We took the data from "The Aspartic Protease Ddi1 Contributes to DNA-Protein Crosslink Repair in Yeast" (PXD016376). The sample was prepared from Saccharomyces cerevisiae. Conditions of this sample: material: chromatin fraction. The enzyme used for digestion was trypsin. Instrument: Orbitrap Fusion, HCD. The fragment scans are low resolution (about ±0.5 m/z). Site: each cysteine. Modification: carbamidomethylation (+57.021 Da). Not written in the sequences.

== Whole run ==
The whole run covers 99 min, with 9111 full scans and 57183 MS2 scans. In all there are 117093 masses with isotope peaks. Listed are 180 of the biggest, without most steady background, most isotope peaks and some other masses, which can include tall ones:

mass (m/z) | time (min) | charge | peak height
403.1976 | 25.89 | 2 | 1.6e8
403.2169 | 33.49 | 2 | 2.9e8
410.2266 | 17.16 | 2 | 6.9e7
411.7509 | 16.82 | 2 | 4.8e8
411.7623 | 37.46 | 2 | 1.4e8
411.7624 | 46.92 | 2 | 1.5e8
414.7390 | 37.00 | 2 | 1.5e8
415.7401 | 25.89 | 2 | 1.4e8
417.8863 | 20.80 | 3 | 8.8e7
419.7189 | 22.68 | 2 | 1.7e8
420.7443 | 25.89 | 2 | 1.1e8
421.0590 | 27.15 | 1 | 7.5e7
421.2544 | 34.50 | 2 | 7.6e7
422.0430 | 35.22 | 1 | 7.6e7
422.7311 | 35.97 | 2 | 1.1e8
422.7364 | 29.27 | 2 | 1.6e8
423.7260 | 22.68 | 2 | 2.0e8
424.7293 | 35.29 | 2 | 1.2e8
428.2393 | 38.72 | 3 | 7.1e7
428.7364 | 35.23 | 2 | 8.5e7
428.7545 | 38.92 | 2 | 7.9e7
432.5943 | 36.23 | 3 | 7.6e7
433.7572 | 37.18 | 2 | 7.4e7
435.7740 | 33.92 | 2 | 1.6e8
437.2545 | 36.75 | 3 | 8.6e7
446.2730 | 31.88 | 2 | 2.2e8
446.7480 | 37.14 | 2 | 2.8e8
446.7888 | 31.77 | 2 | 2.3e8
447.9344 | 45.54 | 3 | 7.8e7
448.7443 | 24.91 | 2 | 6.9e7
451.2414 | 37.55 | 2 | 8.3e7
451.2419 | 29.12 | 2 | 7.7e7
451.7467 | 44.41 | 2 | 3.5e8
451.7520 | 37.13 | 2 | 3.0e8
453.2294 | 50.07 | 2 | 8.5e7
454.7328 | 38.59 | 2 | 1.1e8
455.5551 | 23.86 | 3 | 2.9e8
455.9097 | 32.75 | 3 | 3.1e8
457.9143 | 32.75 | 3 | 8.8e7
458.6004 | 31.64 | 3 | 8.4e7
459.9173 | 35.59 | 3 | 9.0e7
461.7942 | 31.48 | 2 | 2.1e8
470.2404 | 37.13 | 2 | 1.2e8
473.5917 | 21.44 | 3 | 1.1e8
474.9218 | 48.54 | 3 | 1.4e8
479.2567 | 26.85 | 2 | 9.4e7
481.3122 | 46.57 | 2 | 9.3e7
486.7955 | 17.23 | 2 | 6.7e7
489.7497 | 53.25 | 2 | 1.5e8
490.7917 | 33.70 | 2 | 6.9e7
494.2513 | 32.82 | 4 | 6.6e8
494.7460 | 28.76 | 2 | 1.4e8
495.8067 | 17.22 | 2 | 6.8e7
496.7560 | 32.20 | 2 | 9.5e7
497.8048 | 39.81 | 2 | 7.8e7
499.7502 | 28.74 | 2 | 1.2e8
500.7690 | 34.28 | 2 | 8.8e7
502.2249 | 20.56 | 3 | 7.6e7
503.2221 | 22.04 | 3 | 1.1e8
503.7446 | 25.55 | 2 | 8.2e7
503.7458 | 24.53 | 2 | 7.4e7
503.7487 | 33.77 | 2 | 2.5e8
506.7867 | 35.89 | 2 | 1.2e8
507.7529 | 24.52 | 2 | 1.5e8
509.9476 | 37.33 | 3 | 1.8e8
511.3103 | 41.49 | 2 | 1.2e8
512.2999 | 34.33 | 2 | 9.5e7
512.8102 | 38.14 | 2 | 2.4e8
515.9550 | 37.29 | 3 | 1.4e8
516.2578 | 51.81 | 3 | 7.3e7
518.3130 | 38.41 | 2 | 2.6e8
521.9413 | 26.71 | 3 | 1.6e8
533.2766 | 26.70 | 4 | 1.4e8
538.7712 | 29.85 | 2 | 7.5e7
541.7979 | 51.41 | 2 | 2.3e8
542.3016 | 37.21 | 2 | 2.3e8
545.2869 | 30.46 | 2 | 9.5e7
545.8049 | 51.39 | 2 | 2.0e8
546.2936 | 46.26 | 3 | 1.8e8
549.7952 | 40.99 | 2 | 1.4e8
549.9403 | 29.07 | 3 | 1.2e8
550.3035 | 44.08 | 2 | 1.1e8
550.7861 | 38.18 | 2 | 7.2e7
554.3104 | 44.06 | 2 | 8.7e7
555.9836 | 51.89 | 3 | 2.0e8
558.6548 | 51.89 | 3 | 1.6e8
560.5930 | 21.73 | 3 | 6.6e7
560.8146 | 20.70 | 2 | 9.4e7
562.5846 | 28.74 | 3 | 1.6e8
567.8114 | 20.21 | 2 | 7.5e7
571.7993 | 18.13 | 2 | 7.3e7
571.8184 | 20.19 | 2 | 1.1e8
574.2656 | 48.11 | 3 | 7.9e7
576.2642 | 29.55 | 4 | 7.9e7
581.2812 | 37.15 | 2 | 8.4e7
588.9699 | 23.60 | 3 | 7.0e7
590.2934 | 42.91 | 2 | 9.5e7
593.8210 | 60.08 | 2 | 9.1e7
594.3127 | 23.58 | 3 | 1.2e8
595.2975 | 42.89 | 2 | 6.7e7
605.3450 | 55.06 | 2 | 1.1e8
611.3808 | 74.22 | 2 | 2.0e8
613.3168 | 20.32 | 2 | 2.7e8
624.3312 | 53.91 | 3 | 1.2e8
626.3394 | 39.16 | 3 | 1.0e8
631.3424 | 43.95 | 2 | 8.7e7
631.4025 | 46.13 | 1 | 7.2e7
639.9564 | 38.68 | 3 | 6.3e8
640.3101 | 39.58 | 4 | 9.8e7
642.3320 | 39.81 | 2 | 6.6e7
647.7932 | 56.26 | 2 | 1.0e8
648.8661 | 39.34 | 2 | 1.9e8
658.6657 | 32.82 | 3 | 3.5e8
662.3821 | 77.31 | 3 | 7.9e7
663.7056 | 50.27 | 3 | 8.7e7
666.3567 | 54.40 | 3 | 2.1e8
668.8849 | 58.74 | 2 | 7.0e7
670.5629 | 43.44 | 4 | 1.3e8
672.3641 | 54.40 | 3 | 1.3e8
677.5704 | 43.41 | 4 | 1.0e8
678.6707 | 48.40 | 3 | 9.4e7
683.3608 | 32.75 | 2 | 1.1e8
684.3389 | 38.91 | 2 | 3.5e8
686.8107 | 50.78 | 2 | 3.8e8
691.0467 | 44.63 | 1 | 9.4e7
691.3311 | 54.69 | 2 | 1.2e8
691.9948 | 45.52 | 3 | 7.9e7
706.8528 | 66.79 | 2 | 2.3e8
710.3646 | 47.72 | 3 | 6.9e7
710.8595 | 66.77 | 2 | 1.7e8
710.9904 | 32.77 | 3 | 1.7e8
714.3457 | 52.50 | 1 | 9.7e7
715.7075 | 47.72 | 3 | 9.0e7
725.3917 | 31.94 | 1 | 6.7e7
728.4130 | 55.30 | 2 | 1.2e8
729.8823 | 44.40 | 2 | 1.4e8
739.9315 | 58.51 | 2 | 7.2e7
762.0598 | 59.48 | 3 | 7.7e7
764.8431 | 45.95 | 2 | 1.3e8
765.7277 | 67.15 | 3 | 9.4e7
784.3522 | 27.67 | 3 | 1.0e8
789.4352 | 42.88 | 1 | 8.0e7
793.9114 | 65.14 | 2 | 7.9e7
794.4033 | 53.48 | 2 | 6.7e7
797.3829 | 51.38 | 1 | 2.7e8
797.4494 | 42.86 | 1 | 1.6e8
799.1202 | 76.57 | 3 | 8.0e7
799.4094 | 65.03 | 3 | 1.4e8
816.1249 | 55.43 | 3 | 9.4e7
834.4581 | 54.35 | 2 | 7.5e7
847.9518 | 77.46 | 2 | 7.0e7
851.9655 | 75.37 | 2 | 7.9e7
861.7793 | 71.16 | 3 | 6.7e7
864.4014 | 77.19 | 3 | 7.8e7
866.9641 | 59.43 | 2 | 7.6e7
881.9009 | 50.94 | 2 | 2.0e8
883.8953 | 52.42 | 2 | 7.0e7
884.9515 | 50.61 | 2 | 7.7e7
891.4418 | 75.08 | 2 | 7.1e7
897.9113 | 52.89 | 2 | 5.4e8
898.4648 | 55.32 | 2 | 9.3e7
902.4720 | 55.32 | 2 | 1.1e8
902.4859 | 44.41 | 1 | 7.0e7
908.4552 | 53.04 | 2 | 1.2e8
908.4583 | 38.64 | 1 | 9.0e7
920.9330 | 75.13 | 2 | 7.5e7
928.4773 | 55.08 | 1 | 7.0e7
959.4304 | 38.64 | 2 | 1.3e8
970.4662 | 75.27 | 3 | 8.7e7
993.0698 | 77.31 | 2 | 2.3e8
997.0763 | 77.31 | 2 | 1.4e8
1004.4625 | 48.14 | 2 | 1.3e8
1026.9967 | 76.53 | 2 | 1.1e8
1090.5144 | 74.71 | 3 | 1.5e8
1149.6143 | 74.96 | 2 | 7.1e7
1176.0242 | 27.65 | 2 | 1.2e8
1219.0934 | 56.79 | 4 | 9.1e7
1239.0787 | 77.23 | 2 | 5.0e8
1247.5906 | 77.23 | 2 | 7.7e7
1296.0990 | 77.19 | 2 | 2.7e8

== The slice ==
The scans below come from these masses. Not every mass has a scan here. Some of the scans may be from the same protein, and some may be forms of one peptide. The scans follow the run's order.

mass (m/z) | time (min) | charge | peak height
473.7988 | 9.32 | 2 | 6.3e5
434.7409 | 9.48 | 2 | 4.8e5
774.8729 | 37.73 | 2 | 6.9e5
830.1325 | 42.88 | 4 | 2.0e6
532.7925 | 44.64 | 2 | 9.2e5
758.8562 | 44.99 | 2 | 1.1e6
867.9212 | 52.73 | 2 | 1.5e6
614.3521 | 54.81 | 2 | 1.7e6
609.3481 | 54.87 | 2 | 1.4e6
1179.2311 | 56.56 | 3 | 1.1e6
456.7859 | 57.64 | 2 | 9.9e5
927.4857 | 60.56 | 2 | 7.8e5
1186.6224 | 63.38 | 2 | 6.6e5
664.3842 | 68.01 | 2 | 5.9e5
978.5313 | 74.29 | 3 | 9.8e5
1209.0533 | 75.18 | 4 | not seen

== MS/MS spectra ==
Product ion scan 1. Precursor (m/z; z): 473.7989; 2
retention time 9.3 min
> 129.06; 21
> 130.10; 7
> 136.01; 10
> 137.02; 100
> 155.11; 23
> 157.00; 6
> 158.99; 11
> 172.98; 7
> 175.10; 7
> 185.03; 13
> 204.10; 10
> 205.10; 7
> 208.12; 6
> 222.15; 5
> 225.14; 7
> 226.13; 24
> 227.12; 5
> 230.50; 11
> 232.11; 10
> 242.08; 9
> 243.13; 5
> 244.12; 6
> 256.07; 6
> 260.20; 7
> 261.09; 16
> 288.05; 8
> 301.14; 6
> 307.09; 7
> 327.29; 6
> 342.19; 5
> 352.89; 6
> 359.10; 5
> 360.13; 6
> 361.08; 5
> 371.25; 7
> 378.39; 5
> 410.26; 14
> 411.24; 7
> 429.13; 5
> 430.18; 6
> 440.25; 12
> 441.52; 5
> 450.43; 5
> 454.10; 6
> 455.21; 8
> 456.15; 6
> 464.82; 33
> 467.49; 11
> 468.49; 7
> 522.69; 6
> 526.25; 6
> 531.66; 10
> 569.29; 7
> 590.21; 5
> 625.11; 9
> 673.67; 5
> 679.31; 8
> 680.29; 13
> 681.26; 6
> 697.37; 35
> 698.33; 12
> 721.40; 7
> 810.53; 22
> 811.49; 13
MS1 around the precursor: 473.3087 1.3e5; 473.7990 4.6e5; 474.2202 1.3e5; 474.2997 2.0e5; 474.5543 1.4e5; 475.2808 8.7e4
Likeliest peptide: K(+8)IQETLAK(+8), secure
Annotated peaks: y1-H2O = 137.02; y1 = 155.11; y2-H2O = 208.12; a2 = 222.15; y2 = 226.13; b2-H2O = 232.11; b3-H2O = 360.13; y4 = 440.25; p-H2O^2 = 464.82; y5 = 569.29; y6-H2O = 679.31; y6-NH3 = 680.29; y6-NH3 M+1 = 681.26; y6 = 697.37; y6 M+1 = 698.33; b6 = 721.40; y7 = 810.53; y7 M+1 = 811.49

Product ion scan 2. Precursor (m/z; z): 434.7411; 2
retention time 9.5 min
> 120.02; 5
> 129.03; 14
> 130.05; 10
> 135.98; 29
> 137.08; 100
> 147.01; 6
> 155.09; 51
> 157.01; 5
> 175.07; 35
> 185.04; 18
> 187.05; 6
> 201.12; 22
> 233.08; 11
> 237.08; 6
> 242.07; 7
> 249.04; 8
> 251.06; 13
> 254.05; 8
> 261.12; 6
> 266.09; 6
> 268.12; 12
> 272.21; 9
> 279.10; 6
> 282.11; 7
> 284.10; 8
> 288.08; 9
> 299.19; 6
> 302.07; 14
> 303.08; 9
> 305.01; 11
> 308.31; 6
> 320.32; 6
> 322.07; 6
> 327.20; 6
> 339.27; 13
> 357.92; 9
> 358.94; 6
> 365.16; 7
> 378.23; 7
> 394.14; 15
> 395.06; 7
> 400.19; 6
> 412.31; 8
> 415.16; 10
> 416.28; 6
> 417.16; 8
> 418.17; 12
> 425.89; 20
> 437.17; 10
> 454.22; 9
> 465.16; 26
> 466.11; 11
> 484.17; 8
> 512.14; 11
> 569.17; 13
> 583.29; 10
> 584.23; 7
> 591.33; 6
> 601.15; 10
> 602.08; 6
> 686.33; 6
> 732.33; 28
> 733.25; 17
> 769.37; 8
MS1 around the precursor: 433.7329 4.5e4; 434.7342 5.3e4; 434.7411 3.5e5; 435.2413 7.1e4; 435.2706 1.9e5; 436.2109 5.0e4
Likeliest peptide: K(+8)YDDAIK(+8), secure
Annotated peaks: immonium Y = 135.98; y1-H2O = 137.08; y1 = 155.09; y2-NH3 = 251.06; y2 = 268.12; a2 = 272.21; b2-H2O = 282.11; y3-NH3 = 322.07; y3 = 339.27; b3 = 415.16; p-H2O^2 = 425.89; y4-NH3 = 437.17; y4 = 454.22; b4-H2O = 512.14; y5 = 569.17; b5-H2O = 583.29; b5 = 601.15; a6 = 686.33; y6 = 732.33

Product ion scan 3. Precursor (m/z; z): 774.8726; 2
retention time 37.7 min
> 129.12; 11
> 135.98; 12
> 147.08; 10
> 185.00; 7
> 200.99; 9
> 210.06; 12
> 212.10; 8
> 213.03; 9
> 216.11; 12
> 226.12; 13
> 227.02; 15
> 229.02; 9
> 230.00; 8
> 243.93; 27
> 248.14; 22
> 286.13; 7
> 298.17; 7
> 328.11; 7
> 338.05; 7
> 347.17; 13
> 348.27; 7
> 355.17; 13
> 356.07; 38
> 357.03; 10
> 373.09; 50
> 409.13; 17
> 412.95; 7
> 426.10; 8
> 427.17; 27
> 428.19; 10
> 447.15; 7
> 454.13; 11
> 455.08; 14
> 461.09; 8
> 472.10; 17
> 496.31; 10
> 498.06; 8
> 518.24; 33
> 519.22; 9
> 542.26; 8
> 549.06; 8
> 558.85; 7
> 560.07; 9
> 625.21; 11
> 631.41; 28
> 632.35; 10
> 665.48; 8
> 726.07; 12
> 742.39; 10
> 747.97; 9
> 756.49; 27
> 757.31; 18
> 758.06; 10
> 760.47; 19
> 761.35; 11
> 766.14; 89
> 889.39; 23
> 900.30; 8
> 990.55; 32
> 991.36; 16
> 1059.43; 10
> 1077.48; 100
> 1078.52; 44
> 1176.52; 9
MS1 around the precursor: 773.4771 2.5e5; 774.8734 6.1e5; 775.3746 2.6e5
Likeliest peptide: QDEVSTEELGNVTK, secure
Annotated peaks: y1-H2O = 129.12; y1 = 147.08; a2 = 216.11; b2-H2O = 226.12; b2-NH3 = 227.02; b2 = 243.93; y2 = 248.14; y3 = 347.17; b3-H2O = 355.17; b3-NH3 = 356.07; b3-NH3 M+1 = 357.03; b3 = 373.09; b4-H2O = 454.13; b4-NH3 = 455.08; y4 = 461.09; b4 = 472.10; y5 = 518.24; y5 M+1 = 519.22; b5-NH3 = 542.26; y6 = 631.41; y6 M+1 = 632.35; y7-H2O = 742.39; y7 = 760.47; y7 M+1 = 761.35; p-H2O^2 = 766.14; y8 = 889.39; b8-H2O = 900.30; y9 = 990.55; y9 M+1 = 991.36; y10 = 1077.48; y10 M+1 = 1078.52; y11 = 1176.52

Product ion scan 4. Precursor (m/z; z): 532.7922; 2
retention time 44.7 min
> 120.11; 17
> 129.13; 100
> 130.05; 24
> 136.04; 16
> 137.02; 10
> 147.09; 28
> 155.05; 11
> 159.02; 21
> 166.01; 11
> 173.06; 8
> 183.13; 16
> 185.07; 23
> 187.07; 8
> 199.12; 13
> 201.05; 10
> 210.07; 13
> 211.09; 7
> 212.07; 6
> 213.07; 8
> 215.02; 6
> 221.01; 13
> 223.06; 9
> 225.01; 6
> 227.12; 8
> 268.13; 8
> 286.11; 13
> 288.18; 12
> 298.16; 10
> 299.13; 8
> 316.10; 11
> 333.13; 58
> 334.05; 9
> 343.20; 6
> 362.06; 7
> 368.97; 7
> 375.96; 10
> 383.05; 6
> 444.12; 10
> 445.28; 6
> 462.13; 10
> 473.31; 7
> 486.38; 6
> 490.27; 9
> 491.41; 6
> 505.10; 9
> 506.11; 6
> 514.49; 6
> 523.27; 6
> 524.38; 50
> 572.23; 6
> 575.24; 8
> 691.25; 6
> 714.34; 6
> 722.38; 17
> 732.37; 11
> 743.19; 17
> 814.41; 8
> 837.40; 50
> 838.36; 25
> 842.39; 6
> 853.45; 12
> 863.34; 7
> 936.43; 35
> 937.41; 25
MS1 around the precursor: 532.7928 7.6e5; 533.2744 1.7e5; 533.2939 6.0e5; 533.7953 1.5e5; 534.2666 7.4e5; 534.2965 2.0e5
Likeliest peptide: KVDFLEWK, secure
Annotated peaks: immonium F = 120.11; y1-H2O = 129.13; y1 = 147.09; immonium W = 159.02; b2-H2O = 210.07; y4^2 = 288.18; y2-NH3 = 316.10; y2 = 333.13; b3 = 343.20; y3 = 462.13; b4-NH3 = 473.31; b4 = 490.27; y4 = 575.24; b6-H2O = 714.34; y5 = 722.38; b6 = 732.37; y6 = 837.40; y6 M+1 = 838.36; y7 = 936.43; y7 M+1 = 937.41

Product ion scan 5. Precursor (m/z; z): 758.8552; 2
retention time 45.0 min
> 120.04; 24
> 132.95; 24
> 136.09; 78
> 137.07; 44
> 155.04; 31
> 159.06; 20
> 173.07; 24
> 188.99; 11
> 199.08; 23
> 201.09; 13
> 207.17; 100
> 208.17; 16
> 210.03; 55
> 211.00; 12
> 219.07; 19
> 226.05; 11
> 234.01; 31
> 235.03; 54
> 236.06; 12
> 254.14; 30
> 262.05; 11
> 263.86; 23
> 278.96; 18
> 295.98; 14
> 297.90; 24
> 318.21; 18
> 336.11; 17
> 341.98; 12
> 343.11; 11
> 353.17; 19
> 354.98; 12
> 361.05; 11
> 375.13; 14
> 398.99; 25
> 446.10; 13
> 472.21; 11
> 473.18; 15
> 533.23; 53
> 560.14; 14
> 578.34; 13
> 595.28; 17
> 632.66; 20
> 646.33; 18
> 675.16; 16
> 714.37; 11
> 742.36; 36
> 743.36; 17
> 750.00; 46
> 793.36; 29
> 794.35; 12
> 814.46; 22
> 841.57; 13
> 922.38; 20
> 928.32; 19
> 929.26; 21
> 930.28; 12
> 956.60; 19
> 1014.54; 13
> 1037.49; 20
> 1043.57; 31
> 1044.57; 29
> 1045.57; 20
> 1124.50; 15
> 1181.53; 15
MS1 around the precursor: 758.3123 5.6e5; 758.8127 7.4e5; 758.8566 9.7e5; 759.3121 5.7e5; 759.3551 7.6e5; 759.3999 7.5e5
Likeliest peptide: AYTGSDEFLSQYK(+8), secure
Annotated peaks: immonium F = 120.04; immonium Y = 136.09; y1 = 155.04; a2 = 207.17; b2 = 235.03; y2 = 318.21; b3 = 336.11; b4-H2O = 375.13; y3 = 446.10; y4 = 533.23; b6 = 595.28; y5 = 646.33; p-H2O^2 = 750.00; y6 = 793.36; y6 M+1 = 794.35; y7 = 922.38; y8 = 1037.49; y9 = 1124.50; y10 = 1181.53

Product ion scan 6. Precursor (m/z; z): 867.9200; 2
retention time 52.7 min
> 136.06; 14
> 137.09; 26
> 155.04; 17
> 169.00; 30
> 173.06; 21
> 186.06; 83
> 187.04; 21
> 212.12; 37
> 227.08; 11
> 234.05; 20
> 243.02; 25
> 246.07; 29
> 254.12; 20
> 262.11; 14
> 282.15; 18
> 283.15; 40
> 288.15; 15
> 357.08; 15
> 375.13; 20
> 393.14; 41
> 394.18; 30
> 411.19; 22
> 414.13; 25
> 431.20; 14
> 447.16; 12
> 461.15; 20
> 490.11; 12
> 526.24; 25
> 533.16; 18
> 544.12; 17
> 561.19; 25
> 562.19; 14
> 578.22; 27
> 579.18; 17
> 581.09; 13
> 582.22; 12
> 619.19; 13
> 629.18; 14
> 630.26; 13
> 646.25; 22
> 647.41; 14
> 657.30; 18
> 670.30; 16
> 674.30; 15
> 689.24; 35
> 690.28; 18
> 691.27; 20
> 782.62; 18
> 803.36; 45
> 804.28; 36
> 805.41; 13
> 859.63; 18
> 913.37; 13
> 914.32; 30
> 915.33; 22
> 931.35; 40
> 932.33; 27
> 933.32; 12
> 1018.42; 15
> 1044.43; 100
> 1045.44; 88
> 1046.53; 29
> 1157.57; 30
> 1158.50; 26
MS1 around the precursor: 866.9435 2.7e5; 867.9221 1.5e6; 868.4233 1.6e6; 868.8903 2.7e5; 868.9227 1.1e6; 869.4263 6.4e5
Likeliest peptide: GQMNFILQNYDQAGK(+8), secure
Annotated peaks: immonium Y = 136.06; y1-H2O = 137.09; y1 = 155.04; b2-NH3 = 169.00; b2 = 186.06; y2 = 212.12; y3 = 283.15; y4-H2O or y7-H2O^2 = 393.14; y4 = 411.19; b4-NH3 = 414.13; b4 = 431.20; y5 = 526.24; b5-NH3 = 561.19; b5 = 578.22; b6-NH3 = 674.30; y6 = 689.24; y6 M+1 = 690.28; b6 = 691.27; y7 = 803.36; y8-H2O = 913.37; b8-H2O or y8-NH3 = 914.32; y8 = 931.35; y8 M+1 = 932.33; y9 = 1044.43; y10 = 1157.57; y10 M+1 = 1158.50

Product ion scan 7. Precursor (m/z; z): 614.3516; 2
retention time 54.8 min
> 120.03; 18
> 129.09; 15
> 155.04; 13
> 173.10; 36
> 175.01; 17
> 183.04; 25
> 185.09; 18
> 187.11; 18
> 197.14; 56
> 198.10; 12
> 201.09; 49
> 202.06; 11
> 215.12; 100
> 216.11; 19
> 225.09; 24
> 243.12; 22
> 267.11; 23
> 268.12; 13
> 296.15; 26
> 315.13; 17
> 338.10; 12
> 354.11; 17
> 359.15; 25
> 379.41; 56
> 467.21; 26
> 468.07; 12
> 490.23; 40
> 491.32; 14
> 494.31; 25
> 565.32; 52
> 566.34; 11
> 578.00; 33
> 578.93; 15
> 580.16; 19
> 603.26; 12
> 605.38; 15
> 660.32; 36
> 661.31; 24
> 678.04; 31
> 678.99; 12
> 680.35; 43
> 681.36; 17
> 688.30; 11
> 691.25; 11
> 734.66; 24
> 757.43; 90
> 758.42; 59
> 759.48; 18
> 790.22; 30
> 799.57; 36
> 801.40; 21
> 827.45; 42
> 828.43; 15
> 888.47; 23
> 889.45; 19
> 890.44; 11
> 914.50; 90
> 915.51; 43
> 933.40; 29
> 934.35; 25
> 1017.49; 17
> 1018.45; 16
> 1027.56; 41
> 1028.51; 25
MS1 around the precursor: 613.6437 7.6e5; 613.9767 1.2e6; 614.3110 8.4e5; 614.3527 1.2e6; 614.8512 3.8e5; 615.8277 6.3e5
Likeliest peptide: VTLSFDAPVIR(+10), secure
Annotated peaks: immonium F = 120.03; a2 = 173.10; b2-H2O = 183.04; y1 = 185.09; b2 = 201.09; b3-H2O = 296.15; y4 = 494.31; y5 = 565.32; y5 M+1 = 566.34; p-H2O^2 = 605.38; y6 = 680.35; y6 M+1 = 681.36; y7 = 827.45; y7 M+1 = 828.43; y8 = 914.50; y8 M+1 = 915.51; y9 = 1027.56; y9 M+1 = 1028.51

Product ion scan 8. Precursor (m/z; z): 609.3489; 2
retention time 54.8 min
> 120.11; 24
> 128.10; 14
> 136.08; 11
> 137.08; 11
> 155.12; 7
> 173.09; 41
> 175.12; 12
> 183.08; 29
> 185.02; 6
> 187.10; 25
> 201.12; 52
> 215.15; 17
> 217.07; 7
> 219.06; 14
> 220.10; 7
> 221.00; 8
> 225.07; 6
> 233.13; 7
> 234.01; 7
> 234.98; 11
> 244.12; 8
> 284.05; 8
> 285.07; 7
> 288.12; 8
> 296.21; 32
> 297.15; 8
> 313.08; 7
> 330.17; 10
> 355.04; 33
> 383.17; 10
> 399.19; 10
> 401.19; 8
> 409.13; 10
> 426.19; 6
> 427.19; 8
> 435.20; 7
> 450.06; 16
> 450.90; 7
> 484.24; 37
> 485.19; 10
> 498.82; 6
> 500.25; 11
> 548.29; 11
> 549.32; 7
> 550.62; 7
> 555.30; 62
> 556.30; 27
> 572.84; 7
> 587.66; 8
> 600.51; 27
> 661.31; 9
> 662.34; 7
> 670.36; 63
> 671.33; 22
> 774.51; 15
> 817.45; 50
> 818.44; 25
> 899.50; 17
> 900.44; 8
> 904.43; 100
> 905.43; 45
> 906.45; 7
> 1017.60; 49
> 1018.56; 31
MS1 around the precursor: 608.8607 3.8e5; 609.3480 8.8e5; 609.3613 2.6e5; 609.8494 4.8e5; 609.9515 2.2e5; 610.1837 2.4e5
Compared with scan 7, this peptide measures about 10.01 Da lighter. Shared peaks include scan 7's b2. Shifted by that mass: that scan's y1 to 175.12, y4 to 484.24, y5 to 555.30, y6 to 670.36, y7 to 817.45.
Likeliest peptide: VTLSFDAPVIR, secure
Annotated peaks: immonium F = 120.11; a2 = 173.09; y1 = 175.12; b2-H2O = 183.08; b2 = 201.12; y2 = 288.12; b3-H2O = 296.21; b4-H2O = 383.17; b4 = 401.19; y7^2 = 409.13; y4 = 484.24; y4 M+1 = 485.19; y9-H2O^2 = 500.25; b5 = 548.29; y5 = 555.30; y5 M+1 = 556.30; p-H2O^2 = 600.51; y6 = 670.36; y6 M+1 = 671.33; y7 = 817.45; y7 M+1 = 818.44; y8 = 904.43; y8 M+1 = 905.43; y9 = 1017.60; y9 M+1 = 1018.56

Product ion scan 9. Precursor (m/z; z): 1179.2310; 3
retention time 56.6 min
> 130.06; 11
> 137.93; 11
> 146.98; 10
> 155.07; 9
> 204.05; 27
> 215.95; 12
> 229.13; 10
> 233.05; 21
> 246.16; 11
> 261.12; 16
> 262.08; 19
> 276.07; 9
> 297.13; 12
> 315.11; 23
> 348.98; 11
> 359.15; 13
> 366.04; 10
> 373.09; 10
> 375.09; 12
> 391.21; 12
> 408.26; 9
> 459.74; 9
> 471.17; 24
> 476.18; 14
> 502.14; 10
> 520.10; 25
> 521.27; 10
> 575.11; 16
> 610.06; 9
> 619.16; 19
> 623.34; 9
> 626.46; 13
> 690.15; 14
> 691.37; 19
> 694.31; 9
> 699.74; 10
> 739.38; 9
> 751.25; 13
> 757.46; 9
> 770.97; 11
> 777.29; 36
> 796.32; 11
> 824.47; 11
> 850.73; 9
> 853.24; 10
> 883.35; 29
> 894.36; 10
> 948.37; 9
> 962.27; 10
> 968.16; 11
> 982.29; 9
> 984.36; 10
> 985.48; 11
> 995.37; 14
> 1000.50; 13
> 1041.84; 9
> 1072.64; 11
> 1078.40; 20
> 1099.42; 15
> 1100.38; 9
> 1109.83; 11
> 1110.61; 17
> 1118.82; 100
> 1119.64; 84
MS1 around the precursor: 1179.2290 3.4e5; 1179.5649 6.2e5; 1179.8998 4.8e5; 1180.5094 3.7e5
Likeliest peptide: FISNSFKPYVLTDASLSQSNEENSVSAVEEDK selected as M+1, probable
Annotated peaks: y1 = 146.98; a2 = 233.05; b2 = 261.12; y2 = 262.08; y3-H2O = 373.09; y3 = 391.21; y4-H2O = 502.14; y4 = 520.10; y4 M+1 = 521.27; y5 = 619.16; y6 = 690.15; y7 = 777.29; a7 = 796.32

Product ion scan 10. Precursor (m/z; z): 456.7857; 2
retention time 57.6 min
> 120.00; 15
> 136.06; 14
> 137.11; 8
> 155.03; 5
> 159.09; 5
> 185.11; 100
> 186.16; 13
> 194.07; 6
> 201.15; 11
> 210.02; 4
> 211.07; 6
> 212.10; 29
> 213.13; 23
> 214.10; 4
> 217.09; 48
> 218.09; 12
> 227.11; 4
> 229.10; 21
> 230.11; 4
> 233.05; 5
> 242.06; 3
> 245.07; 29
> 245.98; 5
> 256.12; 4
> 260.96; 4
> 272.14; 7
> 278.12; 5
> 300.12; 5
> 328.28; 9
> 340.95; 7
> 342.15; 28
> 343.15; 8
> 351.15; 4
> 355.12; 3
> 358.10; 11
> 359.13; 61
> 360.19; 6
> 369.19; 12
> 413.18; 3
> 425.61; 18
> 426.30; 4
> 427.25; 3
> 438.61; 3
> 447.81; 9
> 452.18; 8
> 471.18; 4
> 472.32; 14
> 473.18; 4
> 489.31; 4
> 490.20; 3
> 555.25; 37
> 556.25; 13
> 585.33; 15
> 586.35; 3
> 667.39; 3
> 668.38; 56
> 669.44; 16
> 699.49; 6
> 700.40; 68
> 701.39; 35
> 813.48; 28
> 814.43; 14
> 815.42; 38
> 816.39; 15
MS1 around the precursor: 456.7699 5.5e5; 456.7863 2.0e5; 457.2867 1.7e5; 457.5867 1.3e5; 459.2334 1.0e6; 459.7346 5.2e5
Likeliest peptide: VLDLIFGK(+8), secure
Annotated peaks: immonium F = 120.00; y1 = 155.03; a2 = 185.11; y2-H2O = 194.07; y2 = 212.10; b2 = 213.13; a3 = 300.12; b3 = 328.28; y3-NH3 = 342.15; y3 = 359.13; y3 M+1 = 360.19; p-H2O^2 = 447.81; y4 = 472.32; y4 M+1 = 473.18; y5 = 585.33; y5 M+1 = 586.35; y6 = 700.40; y7 = 813.48; y7 M+1 = 814.43

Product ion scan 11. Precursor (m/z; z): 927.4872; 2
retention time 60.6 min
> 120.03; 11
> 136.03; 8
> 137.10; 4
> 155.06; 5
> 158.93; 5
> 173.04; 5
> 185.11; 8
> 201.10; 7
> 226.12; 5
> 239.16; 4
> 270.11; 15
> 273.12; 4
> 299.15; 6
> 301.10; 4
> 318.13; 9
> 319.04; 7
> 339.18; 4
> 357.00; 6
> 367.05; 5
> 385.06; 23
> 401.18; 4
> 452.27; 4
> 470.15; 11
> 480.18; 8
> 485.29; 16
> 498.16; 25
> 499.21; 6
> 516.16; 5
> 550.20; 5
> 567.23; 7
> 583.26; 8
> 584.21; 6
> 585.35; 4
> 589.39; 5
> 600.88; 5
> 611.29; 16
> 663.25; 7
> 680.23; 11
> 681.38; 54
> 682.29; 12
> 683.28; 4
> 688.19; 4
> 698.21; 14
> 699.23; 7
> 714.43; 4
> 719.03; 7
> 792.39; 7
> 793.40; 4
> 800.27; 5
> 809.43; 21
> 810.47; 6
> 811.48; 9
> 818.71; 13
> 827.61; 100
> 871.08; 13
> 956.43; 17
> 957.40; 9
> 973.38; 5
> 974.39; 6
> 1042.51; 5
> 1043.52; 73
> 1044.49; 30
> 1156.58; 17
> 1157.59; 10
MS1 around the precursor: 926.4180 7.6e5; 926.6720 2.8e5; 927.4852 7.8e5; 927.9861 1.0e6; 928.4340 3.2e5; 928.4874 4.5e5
Likeliest peptide: LSPGDDLISFQPVSVNR(+10), secure
Annotated peaks: immonium F = 120.03; a2 = 173.04; y1 = 185.11; b2 = 201.10; a3 = 270.11; y2 = 299.15; b5-H2O = 452.27; b5 = 470.15; y4 = 485.29; b6-H2O = 567.23; b7-H2O = 680.23; y6 = 681.38; y6 M+1 = 682.29; b7 = 698.21; b7 M+1 = 699.23; y7-NH3 = 792.39; y7 = 809.43; y7 M+1 = 810.47; b8 = 811.48; y15^2 = 827.61; y16^2 = 871.08; y8 = 956.43; y8 M+1 = 957.40; y9 = 1043.52; y9 M+1 = 1044.49; y10 = 1156.58; y10 M+1 = 1157.59

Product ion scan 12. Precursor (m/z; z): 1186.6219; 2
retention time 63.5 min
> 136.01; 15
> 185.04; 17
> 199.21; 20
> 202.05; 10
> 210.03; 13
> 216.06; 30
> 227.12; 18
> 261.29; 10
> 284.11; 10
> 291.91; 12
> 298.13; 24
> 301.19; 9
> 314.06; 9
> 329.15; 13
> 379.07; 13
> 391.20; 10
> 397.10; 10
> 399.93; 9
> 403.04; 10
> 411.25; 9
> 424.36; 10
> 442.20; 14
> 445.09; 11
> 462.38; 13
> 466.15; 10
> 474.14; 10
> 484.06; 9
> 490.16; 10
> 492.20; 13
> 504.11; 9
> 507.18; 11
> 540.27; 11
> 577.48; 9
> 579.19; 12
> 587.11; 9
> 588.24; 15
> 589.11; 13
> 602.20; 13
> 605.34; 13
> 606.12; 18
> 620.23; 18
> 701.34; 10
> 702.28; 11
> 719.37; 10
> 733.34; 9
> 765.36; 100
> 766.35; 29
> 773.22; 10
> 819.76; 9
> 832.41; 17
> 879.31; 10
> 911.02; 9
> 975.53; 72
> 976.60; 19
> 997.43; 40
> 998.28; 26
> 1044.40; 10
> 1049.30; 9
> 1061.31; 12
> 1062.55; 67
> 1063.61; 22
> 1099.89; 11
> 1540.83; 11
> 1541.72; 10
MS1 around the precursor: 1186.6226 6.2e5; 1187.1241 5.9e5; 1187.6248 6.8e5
Likeliest peptide: unknown

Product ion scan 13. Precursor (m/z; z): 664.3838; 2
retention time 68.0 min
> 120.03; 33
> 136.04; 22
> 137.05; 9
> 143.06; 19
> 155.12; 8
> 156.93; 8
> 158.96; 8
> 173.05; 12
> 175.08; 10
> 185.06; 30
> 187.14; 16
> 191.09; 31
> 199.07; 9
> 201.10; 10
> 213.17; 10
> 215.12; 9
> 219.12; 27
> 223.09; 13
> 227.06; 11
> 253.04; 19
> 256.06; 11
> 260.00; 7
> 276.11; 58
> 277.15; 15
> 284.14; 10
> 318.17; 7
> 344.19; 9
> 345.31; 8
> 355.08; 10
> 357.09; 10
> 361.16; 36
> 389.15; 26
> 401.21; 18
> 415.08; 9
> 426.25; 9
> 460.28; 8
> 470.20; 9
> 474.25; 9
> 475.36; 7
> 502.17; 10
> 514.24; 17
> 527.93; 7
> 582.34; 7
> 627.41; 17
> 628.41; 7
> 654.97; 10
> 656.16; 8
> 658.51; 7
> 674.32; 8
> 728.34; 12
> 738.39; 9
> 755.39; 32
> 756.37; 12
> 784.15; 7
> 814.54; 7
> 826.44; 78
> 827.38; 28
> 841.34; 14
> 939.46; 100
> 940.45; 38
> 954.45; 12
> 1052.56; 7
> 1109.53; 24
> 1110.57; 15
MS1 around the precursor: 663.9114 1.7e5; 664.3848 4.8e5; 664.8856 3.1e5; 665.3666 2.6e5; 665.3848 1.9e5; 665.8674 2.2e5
Likeliest peptide: AFGILAQLITDR(+10), secure
Annotated peaks: immonium F = 120.03; y1 = 185.06; a2 = 191.09; b2-H2O = 201.10; b2 = 219.12; b3 = 276.11; a4 = 361.16; b4 = 389.15; y3 = 401.21; y8^2 = 470.20; a5 = 474.25; b5 = 502.17; y4 = 514.24; y5 = 627.41; y5 M+1 = 628.41; y6-NH3 = 738.39; y6 = 755.39; y6 M+1 = 756.37; b8 = 814.54; y7 = 826.44; y7 M+1 = 827.38; y8 = 939.46; y8 M+1 = 940.45; y9 = 1052.56; y10 = 1109.53; y10 M+1 = 1110.57

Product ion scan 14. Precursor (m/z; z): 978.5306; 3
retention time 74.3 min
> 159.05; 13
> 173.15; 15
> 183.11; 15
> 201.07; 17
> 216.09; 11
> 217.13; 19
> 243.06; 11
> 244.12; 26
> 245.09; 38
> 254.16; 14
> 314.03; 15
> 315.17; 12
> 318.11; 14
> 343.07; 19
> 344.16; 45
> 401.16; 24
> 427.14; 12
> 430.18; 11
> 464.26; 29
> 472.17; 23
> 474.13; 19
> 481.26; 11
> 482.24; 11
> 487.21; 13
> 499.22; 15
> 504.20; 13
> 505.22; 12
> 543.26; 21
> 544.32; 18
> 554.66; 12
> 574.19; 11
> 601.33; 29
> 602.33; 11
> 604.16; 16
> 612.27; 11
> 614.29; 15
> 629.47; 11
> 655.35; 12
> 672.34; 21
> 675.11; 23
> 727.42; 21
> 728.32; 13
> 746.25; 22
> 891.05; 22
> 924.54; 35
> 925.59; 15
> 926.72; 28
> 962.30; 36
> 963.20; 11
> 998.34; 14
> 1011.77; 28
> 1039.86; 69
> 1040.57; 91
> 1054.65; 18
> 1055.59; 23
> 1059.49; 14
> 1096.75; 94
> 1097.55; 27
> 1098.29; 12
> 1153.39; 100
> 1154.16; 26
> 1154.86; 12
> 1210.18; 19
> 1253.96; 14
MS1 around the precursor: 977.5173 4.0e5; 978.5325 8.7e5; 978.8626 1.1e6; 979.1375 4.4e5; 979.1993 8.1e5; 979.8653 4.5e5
Likeliest peptide: GWGQSIIIGVAAAGEEISTR(+10)PFQLVTGR(+10), probable
Annotated peaks: immonium W = 159.05; a2 = 216.09; b2 = 244.12; y3 = 343.07; a4 = 401.16; y8^2 = 464.26; b5-NH3 = 499.22; b6-NH3 or y17-H2O^3 = 612.27; y16^2 = 891.05; y17^2 = 926.72; y18^2 = 962.30; y19^2 = 1011.77; y20^2 = 1039.86; y21^2 = 1096.75; y22^2 or b12 = 1153.39; y23^2 = 1210.18

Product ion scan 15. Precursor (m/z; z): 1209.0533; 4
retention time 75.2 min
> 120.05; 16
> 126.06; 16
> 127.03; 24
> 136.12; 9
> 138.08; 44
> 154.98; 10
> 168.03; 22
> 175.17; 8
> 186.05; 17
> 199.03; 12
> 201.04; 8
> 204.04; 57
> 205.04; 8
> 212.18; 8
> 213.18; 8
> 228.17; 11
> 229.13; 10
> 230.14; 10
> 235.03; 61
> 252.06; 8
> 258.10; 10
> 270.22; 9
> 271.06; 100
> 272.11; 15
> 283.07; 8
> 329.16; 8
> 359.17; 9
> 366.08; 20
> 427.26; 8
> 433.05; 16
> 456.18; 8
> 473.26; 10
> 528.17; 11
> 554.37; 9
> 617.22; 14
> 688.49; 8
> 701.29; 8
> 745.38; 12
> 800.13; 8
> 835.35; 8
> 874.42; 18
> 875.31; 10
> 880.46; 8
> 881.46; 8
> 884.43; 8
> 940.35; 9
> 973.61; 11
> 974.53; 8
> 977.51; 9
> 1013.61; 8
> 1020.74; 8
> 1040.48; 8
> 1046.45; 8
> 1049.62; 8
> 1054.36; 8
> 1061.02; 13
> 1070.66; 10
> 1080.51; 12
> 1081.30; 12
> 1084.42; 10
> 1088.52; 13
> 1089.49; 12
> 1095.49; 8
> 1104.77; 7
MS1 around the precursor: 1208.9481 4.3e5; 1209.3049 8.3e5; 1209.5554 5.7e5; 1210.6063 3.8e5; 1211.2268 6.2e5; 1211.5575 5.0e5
Likeliest peptide: unidentified

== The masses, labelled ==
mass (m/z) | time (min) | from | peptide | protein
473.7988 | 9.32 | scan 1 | K(+8)IQETLAK(+8) | TOM70
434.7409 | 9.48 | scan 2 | K(+8)YDDAIK(+8) | TOM70
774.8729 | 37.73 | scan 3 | QDEVSTEELGNVTK | BRE5
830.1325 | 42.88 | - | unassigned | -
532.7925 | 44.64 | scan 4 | KVDFLEWK | IMP3
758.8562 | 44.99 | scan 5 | AYTGSDEFLSQYK(+8) | UTP8
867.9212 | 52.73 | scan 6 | GQMNFILQNYDQAGK(+8) | TOM70
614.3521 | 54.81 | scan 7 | VTLSFDAPVIR(+10) | EMG1
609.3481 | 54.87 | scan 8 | VTLSFDAPVIR | EMG1
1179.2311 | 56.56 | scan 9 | FISNSFKPYVLTDASLSQSNEENSVSAVEEDK selected as M+1 | BRE5
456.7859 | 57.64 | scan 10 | VLDLIFGK(+8) | UTP8
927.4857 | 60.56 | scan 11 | LSPGDDLISFQPVSVNR(+10) | UTP8
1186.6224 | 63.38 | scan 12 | unassigned | -
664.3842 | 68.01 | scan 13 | AFGILAQLITDR(+10) | CIT2
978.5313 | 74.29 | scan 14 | GWGQSIIIGVAAAGEEISTR(+10)PFQLVTGR(+10) | SFA1
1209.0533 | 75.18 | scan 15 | unassigned | -

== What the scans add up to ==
- Scans 1, 2 and 6: 3 peptides of Mitochondrial import receptor subunit TOM70 (TOM70, P07213). These scans cover residues 114-120, 404-418 and 603-610 of its 617 residues.
- Scans 3 and 9: 2 peptides of UBP3-associated protein BRE5 (BRE5, P53741). These scans cover residues 140-171 and 248-261 of its 515 residues.
- Scans 5, 10 and 11: 3 peptides of U3 small nucleolar RNA-associated protein 8 (UTP8, P53276). These scans cover residues 156-168, 314-330 and 506-513 of its 713 residues.